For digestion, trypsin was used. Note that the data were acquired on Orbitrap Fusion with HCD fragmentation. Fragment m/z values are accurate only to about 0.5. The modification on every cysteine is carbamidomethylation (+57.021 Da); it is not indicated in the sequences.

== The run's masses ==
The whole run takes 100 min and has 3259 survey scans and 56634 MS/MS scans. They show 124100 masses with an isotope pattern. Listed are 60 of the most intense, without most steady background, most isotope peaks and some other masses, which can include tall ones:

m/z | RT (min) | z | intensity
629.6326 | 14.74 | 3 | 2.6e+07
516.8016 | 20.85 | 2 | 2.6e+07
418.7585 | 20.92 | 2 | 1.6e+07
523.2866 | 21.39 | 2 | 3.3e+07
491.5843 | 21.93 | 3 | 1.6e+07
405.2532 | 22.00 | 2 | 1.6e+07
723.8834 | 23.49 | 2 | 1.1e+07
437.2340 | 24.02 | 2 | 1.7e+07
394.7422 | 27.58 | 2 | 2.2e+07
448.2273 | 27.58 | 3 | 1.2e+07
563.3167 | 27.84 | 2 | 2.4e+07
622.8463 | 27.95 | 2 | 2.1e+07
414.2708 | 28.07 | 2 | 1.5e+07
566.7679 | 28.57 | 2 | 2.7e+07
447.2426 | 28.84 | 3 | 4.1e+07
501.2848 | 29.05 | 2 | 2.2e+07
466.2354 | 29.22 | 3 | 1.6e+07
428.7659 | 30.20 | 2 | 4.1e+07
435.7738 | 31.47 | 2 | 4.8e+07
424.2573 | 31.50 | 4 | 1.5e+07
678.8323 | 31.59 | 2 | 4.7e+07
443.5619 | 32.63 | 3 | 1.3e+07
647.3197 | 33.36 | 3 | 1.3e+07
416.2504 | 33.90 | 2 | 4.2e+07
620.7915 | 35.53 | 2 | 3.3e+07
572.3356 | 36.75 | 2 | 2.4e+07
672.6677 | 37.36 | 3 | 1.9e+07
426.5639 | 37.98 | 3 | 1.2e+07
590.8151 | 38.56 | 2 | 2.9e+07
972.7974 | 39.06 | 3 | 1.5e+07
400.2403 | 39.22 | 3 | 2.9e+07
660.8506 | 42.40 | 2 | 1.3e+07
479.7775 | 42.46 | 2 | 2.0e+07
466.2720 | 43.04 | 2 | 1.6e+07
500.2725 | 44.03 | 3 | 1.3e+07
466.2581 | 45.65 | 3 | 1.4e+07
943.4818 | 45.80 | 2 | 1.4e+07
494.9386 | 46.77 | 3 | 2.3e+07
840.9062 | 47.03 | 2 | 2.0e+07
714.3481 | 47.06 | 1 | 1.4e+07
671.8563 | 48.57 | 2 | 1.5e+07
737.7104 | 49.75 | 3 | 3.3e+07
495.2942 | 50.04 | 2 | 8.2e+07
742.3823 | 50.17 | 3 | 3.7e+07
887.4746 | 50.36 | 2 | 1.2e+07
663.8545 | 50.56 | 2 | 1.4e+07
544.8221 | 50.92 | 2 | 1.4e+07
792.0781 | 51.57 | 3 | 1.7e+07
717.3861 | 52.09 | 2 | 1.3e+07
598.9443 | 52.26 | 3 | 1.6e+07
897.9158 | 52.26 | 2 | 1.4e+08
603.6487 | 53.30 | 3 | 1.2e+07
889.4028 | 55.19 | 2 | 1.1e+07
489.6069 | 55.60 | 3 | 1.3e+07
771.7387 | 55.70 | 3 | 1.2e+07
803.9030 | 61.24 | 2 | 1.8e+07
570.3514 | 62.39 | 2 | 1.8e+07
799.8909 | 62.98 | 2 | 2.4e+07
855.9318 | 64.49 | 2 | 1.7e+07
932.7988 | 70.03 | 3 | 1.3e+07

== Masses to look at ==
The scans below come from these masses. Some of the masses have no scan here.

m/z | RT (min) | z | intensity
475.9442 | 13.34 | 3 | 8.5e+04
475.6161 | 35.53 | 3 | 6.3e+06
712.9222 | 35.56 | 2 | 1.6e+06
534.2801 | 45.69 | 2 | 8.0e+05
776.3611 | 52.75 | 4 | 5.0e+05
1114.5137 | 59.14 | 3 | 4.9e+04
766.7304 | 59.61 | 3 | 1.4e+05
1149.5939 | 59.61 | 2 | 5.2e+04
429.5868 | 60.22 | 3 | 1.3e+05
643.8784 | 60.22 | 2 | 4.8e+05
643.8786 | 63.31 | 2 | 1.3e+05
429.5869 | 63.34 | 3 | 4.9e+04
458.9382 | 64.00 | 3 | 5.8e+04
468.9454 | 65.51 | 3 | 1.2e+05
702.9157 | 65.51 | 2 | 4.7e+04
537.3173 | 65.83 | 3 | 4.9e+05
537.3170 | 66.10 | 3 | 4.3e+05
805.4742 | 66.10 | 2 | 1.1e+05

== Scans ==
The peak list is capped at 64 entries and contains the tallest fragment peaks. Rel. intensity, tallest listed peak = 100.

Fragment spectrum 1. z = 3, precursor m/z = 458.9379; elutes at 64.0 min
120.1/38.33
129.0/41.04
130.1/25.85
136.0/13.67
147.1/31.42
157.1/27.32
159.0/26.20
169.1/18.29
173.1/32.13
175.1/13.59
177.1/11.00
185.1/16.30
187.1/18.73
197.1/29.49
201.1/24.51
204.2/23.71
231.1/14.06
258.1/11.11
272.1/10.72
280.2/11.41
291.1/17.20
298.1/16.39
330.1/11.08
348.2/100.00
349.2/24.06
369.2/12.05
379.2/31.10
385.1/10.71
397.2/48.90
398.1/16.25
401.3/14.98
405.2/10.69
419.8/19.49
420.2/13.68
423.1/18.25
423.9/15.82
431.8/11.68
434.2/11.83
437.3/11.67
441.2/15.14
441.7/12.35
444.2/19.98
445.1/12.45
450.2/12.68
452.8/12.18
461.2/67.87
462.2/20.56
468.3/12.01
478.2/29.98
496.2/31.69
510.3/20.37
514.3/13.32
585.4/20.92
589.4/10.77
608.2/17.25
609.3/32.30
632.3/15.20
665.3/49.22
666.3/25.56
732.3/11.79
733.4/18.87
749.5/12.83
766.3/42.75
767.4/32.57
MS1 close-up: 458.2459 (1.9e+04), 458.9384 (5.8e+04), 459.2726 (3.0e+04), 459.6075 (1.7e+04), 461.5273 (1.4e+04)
What it could be:
#1 VPVTVLTGFLGSGK	0.50
#2 VPVTVITGFLGSGK	0.50
The sequence fits with Ile and with Leu.
Identified fragments for the leading candidate: immonium F 120.1; y(1)-H2O 129.0; y(1) 147.1; a(2) 169.1; y(2)-NH3 187.1; b(2) 197.1; y(2) 204.2; y(3) 291.1; y(4)-H2O 330.1; y(4) 348.2; a(4) 369.2; b(4)-H2O 379.2; b(4) 397.2; b(4) M+1 398.1; y(5)-NH3 444.2; y(5) 461.2; y(5) M+1 462.2; a(5) 468.3; b(5)-H2O 478.2; b(5) 496.2; b(10) 2+ 514.3; y(6) 608.2; b(6) 609.3; y(7) 665.3; y(7) M+1 666.3; y(8) 766.3

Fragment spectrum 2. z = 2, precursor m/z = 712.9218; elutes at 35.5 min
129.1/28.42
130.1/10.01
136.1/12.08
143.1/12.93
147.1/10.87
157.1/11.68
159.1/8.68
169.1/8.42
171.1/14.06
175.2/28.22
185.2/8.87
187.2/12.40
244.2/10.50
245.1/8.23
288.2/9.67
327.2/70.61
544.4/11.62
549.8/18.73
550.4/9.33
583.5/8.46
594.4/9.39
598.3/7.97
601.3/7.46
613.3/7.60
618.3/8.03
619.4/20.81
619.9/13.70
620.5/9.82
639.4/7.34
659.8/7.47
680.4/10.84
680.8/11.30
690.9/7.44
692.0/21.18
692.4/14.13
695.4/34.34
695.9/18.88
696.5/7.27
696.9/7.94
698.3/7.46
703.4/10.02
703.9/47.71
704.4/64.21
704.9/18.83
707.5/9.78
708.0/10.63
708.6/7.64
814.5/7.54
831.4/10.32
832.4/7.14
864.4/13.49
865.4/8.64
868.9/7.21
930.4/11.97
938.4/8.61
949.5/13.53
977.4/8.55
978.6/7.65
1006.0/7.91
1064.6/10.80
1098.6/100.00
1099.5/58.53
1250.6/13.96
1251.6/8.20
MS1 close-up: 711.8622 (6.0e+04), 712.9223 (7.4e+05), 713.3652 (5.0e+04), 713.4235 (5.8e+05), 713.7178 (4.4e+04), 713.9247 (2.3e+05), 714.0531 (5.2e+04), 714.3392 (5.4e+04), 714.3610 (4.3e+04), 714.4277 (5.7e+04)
What it could be:
#1 GIRPAVNVGLSVSR	0.99
Identified fragments: a(2) 143.1; y(1)-H2O 157.1; b(2) 171.1; y(1) 175.2; y(2)-H2O 244.2; b(3) 327.2; y(11) 2+ 549.8; b(6) 594.4; y(6)-NH3 601.3; y(6) 618.3; p-H2O 2+ 703.9; y(8)-NH3 814.5; y(8) 831.4; y(8) M+1 832.4; b(9) 864.4; b(9) M+1 865.4; y(9) 930.4; b(10) 977.4; b(11) 1064.6; y(11) 1098.6; y(11) M+1 1099.5; b(13) 1250.6; b(13) M+1 1251.6

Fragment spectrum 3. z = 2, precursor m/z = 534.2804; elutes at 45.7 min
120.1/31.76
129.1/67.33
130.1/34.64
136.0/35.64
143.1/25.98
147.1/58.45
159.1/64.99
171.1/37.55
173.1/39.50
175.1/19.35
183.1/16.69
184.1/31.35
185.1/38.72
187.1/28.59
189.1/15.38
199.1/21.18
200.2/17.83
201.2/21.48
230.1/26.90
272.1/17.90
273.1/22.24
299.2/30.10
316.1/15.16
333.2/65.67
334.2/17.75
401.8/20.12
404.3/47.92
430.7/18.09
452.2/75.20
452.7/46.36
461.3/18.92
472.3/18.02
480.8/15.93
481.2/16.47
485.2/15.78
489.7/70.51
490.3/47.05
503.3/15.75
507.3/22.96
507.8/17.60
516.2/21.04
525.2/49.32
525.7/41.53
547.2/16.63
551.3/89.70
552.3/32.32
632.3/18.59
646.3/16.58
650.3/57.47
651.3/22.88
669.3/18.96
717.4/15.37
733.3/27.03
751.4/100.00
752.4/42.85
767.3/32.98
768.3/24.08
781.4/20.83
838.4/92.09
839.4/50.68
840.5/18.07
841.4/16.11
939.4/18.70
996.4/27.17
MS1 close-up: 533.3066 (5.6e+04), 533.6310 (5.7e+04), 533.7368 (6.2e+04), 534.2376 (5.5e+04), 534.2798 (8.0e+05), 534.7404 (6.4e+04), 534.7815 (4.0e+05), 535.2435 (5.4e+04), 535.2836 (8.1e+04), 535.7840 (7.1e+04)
What it could be:
#1 AGTSTVFAWK	0.99
Identified fragments: immonium F 120.1; b(2) 129.1; y(1) 147.1; immonium W 159.1; b(3) 230.1; b(4)-H2O 299.2; y(2)-NH3 316.1; y(2) 333.2; y(3) 404.3; p-H2O 2+ 525.2; y(4) 551.3; y(4) M+1 552.3; b(7)-H2O 646.3; y(5) 650.3; y(5) M+1 651.3; b(8)-H2O 717.4; y(6) 751.4; y(6) M+1 752.4; y(7) 838.4; y(7) M+1 839.4; y(8) 939.4; y(9) 996.4

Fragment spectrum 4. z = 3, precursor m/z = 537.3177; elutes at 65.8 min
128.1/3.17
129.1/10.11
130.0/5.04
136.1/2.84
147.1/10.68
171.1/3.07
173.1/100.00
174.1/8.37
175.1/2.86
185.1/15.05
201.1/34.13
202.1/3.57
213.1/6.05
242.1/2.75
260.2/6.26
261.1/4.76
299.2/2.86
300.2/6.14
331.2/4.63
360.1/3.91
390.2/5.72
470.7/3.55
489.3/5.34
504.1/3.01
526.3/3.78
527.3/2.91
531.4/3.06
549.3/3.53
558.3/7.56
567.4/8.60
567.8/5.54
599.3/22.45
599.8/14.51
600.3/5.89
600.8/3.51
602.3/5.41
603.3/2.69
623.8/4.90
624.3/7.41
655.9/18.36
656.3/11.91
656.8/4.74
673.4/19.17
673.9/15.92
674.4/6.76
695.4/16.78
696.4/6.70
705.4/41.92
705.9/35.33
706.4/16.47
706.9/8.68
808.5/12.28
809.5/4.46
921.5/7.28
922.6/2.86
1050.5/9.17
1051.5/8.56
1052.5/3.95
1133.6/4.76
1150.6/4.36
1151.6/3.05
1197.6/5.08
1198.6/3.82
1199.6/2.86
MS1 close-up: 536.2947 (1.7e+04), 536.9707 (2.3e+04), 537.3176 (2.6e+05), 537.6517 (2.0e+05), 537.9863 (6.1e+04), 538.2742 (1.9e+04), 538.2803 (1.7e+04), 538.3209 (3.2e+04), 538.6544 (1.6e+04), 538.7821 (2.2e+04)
What it could be:
#1 TVVIM[Oxidation]ELIHNIALK	0.99
Identified fragments: y(1)-H2O 129.1; y(1) 147.1; a(2) 173.1; b(2) 201.1; y(2)-H2O 242.1; y(2) 260.2; b(3) 300.2; y(3) 331.2; y(5) 558.3; y(10) 2+ 599.3; y(11) 2+ 655.9; y(6) 695.4; y(12) 2+ 705.4; y(7) 808.5; y(7) M+1 809.5; y(8) 921.5; y(8) M+1 922.6; y(9) 1050.5; y(10) 1197.6; y(10) M+1 1198.6

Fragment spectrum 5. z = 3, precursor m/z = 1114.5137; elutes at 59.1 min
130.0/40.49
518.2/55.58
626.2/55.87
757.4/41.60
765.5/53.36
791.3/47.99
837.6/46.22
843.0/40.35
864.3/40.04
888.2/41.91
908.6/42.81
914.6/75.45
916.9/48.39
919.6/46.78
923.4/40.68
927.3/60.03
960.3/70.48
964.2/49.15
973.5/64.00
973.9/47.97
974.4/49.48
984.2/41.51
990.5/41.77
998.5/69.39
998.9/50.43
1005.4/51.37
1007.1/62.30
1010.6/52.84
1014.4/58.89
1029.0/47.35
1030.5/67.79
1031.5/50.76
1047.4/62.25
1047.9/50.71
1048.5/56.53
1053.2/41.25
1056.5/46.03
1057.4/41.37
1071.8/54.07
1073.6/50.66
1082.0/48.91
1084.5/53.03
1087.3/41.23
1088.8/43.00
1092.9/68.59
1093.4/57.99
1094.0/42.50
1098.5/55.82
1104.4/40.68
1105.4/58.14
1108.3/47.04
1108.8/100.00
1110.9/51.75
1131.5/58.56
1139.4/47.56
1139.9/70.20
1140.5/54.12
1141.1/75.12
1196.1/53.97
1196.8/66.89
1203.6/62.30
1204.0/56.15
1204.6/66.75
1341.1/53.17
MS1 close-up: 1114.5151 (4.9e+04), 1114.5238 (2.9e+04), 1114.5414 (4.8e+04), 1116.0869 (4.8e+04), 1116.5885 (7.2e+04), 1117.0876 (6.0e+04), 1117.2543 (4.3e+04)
What it could be:
#1 EAEGCDCLQGFQLCH[Oxidation]SLGGGTGAGMGTLLISK via the M+1 peak	0.20
#2 EAEGCDCLQGFQLCHSLGGGTGAGM[Oxidation]GTLLISK via the M+1 peak	0.10
The peaks do not settle the modification site.
Identified fragments for the leading candidate: y(19) 2+ 916.9; y(9) 919.6; y(20) 2+ 973.5; y(10) 990.5; y(11) 1047.4; p-H2O 3+ 1108.3; y(23) 2+ 1139.9; y(24) 2+ 1203.6

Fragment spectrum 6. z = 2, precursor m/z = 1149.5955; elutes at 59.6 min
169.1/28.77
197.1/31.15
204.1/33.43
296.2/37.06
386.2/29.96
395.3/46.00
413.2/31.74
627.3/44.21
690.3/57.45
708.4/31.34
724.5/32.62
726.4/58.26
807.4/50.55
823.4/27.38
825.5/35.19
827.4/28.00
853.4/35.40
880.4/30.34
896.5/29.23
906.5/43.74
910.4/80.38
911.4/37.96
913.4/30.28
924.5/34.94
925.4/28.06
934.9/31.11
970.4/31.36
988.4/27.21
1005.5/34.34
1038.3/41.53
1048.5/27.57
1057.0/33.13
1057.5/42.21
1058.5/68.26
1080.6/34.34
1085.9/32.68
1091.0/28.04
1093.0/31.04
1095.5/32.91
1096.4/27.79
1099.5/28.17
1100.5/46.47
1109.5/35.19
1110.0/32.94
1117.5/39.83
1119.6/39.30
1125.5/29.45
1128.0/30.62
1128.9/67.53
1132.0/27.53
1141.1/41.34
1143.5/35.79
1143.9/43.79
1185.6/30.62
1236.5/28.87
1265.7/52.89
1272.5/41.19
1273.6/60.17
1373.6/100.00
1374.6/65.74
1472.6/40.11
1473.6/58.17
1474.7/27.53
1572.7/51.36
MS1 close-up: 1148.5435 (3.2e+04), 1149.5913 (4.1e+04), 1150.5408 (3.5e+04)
What it could be:
#1 LTESPVVVVTSQFGYSAQQEK via the M+1 peak	0.98
Identified fragments: b(2)-H2O 197.1; y(3)-H2O 386.2; b(4)-H2O 413.2; b(6) 627.3; y(6) 690.3; b(7)-H2O 708.4; b(7) 726.4; b(8)-H2O 807.4; b(8) 825.5; y(15)-H2O 2+ or y(15)-NH3 2+ 827.4; y(7) 853.4; a(9) 896.5; b(9)-H2O 906.5; y(8) 910.4; y(8) M+1 911.4; b(9) 924.5; y(9) 1057.5; y(20) 2+ 1093.0; y(10) 1185.6; y(11) 1272.5; y(12) 1373.6; y(12) M+1 1374.6; y(13) 1472.6

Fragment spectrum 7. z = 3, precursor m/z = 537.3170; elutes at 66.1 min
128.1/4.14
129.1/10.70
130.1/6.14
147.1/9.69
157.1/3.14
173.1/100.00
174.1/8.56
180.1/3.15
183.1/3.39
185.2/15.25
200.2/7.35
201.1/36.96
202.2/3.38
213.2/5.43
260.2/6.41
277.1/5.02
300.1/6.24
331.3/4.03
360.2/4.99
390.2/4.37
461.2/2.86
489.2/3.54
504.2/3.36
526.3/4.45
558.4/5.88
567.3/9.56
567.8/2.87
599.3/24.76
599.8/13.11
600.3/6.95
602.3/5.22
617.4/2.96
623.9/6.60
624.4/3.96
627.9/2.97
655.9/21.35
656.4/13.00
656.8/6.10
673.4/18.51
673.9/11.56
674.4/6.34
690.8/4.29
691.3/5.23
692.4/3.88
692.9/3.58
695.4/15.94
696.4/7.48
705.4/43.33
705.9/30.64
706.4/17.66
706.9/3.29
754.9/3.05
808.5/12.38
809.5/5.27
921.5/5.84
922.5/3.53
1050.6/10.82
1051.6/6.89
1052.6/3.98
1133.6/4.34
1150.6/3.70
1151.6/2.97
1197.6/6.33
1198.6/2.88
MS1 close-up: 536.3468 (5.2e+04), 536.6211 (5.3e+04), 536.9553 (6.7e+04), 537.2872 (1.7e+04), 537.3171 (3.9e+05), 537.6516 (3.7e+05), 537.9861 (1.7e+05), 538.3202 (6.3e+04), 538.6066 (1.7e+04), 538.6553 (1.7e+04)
Same precursor as scan 4 and at about the same time. Shared peaks include that scan's y(6), y(7), y(8), y(9), y(10), y(10) 2+, y(11) 2+ and y(12) 2+.
What it could be:
#1 TVVIM[Oxidation]ELIHNIALK	0.99
Identified fragments: y(1)-H2O 129.1; y(1) 147.1; a(2) 173.1; b(2)-H2O 183.1; b(2) 201.1; y(2) 260.2; b(3) 300.1; y(3) 331.3; y(8) 2+ 461.2; y(5) 558.4; y(10) 2+ 599.3; y(11) 2+ 655.9; y(6) 695.4; y(12) 2+ 705.4; y(13) 2+ 754.9; y(7) 808.5; y(7) M+1 809.5; y(8) 921.5; y(8) M+1 922.5; y(9) 1050.6; y(9) M+1 1051.6; y(10) 1197.6; y(10) M+1 1198.6

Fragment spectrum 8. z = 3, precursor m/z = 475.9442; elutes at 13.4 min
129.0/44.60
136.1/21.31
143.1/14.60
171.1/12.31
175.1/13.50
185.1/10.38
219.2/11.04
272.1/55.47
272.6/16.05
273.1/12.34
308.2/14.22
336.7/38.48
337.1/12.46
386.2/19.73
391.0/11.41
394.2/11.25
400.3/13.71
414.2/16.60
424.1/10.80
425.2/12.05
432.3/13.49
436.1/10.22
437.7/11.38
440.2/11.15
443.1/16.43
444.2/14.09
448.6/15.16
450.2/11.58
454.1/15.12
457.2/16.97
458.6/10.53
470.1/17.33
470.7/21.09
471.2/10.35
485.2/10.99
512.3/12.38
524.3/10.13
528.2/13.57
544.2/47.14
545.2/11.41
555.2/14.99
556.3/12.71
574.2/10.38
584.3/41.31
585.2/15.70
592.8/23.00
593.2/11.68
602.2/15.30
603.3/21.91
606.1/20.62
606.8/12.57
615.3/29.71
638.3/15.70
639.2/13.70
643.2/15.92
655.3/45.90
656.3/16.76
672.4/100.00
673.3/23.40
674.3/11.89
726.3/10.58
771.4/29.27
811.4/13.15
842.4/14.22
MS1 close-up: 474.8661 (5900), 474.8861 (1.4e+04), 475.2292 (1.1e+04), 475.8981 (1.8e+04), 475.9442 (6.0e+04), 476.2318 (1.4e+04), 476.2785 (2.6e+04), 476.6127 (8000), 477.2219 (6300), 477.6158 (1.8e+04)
What it could be:
#1 KIENVAVGAGSKPR	0.99
Identified fragments: y(1) 175.1; y(2) 272.1; y(7) 2+ 336.7; y(8) 2+ 386.2; y(3) 400.3; a(4) 457.2; b(4) 485.2; y(11) 2+ 528.2; y(5) 544.2; y(5) M+1 545.2; b(5) 584.3; b(5) M+1 585.2; y(12) 2+ 592.8; y(6) 615.3; b(6)-NH3 638.3; b(6) 655.3; b(6) M+1 656.3; y(7) 672.4; y(7) M+1 673.3; y(8) 771.4; b(8) 811.4; y(9) 842.4

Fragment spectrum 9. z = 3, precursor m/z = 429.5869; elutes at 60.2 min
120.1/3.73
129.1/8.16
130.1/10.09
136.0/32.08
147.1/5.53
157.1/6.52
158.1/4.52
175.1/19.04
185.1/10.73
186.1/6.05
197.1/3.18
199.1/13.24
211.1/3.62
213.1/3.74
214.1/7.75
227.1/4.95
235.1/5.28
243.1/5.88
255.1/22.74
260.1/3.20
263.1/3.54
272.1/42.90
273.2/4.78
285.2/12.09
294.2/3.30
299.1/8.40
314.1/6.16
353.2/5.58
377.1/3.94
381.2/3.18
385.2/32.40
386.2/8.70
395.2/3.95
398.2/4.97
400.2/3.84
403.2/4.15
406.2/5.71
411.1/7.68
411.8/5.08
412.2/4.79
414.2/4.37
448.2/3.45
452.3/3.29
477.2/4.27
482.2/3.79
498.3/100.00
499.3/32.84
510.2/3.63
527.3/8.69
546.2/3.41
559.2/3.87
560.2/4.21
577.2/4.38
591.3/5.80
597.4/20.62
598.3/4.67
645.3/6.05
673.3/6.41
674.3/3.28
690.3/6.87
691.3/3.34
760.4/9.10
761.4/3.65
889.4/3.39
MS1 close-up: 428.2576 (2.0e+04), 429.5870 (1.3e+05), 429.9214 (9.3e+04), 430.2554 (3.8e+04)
What it could be:
#1 VNALEYVLIPR	0.99
Identified fragments: immonium Y 136.0; y(1)-H2O 157.1; y(1) 175.1; b(2)-NH3 197.1; b(2) 214.1; y(2)-NH3 or b(5)-H2O 2+ 255.1; y(2) 272.1; b(3) 285.2; y(5) 2+ 299.1; y(3) 385.2; y(3) M+1 386.2; b(7) 2+ 395.2; b(4) 398.2; y(4) 498.3; y(4) M+1 499.3; b(5) 527.3; y(5) 597.4; y(5) M+1 598.3; b(6) 690.3; b(6) M+1 691.3; y(6) 760.4; y(6) M+1 761.4; y(7) 889.4

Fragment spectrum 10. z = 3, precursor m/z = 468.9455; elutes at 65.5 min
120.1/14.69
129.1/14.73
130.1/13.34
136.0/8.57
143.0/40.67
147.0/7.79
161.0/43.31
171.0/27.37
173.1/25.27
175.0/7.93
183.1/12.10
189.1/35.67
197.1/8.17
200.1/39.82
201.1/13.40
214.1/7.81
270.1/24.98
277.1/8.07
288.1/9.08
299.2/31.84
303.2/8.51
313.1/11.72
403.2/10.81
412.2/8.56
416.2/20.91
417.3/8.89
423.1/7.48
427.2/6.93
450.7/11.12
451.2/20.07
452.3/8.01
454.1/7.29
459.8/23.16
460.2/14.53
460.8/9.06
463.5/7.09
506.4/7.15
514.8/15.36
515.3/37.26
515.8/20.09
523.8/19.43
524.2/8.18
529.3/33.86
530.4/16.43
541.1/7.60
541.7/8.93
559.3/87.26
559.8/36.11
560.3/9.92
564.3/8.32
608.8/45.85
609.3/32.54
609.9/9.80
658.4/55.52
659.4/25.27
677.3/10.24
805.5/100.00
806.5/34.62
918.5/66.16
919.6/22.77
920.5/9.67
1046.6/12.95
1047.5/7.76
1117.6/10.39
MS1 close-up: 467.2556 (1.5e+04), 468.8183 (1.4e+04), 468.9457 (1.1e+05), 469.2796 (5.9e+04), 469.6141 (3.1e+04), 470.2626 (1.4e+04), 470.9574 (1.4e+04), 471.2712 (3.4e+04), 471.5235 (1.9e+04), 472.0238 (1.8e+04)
What it could be:
#1 STVAQLFEILRK	0.99
Identified fragments: immonium F 120.1; y(1)-H2O 129.1; y(1) 147.0; a(2) 161.0; b(2)-H2O 171.0; b(2) 189.1; b(3)-H2O 270.1; b(3) 288.1; y(2) 303.2; y(6) 2+ 403.2; y(3) 416.2; y(7)-H2O 2+ 450.7; y(7) 2+ 459.8; y(8)-H2O 2+ 514.8; y(8) 2+ 523.8; y(4) 529.3; y(9) 2+ 559.3; y(10) 2+ 608.8; y(5) 658.4; y(6) 805.5; y(6) M+1 806.5; y(7) 918.5; y(7) M+1 919.6; y(8) 1046.6; y(8) M+1 1047.5; y(9) 1117.6

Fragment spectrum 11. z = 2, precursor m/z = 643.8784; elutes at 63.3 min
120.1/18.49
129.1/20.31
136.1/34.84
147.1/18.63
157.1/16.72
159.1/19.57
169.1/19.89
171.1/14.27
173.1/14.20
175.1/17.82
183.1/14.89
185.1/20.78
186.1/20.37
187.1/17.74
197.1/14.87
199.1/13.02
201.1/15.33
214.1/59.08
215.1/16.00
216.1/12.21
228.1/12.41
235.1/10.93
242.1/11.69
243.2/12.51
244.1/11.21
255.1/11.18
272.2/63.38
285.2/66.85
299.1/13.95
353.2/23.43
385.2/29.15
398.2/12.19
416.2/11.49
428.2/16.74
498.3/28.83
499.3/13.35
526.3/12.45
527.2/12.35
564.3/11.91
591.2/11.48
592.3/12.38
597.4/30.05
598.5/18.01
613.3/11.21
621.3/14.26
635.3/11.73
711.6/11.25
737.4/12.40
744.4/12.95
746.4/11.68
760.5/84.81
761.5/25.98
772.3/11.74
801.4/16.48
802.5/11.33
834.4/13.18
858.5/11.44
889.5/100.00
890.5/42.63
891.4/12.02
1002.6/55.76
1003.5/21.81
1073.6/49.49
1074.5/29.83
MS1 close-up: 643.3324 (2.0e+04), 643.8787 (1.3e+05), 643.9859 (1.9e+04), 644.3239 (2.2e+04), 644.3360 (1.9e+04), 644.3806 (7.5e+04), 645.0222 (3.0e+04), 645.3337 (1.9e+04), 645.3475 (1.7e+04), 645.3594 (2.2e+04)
Same neutral mass as scan 9, at another charge, but 3 min later. The peaks in common include scan 9's b(4), y(1), y(2), y(3), y(4), y(5), y(6) and y(7).
What it could be:
#1 VNALEYVLIPR	0.99
Identified fragments: immonium Y 136.1; y(1)-H2O 157.1; y(1) 175.1; b(2)-NH3 197.1; b(2) 214.1; y(2)-NH3 255.1; y(2) 272.2; b(3) 285.2; y(3) 385.2; b(4) 398.2; y(4) 498.3; y(5) 597.4; y(6) 760.5; y(6) M+1 761.5; b(7)-NH3 772.3; y(7) 889.5; y(7) M+1 890.5; y(8) 1002.6; y(8) M+1 1003.5; y(9) 1073.6; y(9) M+1 1074.5

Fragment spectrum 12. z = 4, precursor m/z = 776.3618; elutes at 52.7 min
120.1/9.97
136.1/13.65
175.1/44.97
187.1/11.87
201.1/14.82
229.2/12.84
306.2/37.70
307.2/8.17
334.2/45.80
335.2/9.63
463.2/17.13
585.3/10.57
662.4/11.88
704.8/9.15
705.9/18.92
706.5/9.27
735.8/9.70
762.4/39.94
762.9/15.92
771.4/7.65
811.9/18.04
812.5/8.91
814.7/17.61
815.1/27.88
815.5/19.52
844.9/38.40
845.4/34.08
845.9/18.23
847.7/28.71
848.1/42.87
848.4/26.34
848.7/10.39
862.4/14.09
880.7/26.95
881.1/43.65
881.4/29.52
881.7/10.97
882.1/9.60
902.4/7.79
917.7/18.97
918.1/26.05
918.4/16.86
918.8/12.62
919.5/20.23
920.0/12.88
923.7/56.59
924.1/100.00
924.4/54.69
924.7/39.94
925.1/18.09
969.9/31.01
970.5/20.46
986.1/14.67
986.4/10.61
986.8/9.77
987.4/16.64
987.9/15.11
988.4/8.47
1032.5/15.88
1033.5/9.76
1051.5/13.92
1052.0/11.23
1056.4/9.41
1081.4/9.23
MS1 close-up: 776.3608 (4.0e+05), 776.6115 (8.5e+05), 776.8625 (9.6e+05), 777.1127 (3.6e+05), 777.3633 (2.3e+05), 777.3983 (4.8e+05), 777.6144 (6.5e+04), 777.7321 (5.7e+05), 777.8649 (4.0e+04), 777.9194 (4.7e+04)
What it could be:
#1 FWEVIADEHGIDPTGTYHGDSDLQLER via the M+2 peak	0.80
Identified fragments: immonium F 120.1; immonium Y 136.1; y(1) 175.1; a(2) 306.2; b(2) 334.2; b(3) 463.2; y(10) 2+ 585.3; p-H2O 4+ 771.4; y(15) 2+ 844.9; y(16) 2+ 902.4; y(18) 2+ 987.4; y(9) 1032.5; y(9) M+1 1033.5; y(19) 2+ 1056.4

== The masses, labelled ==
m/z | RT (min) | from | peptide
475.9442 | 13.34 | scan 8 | KIENVAVGAGSKPR
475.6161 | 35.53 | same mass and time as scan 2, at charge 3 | GIRPAVNVGLSVSR
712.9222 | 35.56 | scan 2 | GIRPAVNVGLSVSR
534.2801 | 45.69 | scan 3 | AGTSTVFAWK
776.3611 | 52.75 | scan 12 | FWEVIADEHGIDPTGTYHGDSDLQLER via the M+2 peak (uncertain)
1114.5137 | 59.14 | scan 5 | EAEGCDCLQGFQLCH[Oxidation]SLGGGTGAGMGTLLISK via the M+1 peak (only a guess)
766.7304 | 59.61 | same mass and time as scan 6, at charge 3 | LTESPVVVVTSQFGYSAQQEK via the M+1 peak
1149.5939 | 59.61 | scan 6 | LTESPVVVVTSQFGYSAQQEK via the M+1 peak
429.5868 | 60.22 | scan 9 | VNALEYVLIPR
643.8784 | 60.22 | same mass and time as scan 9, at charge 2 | VNALEYVLIPR
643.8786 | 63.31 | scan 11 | VNALEYVLIPR
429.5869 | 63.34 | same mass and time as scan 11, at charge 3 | VNALEYVLIPR
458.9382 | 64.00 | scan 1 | VPVTVLTGFLGSGK (I or L uncertain)
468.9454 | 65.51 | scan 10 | STVAQLFEILRK
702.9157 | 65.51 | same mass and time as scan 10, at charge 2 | STVAQLFEILRK
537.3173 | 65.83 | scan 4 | TVVIM[Oxidation]ELIHNIALK
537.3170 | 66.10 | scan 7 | TVVIM[Oxidation]ELIHNIALK
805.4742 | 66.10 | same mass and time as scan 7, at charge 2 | TVVIM[Oxidation]ELIHNIALK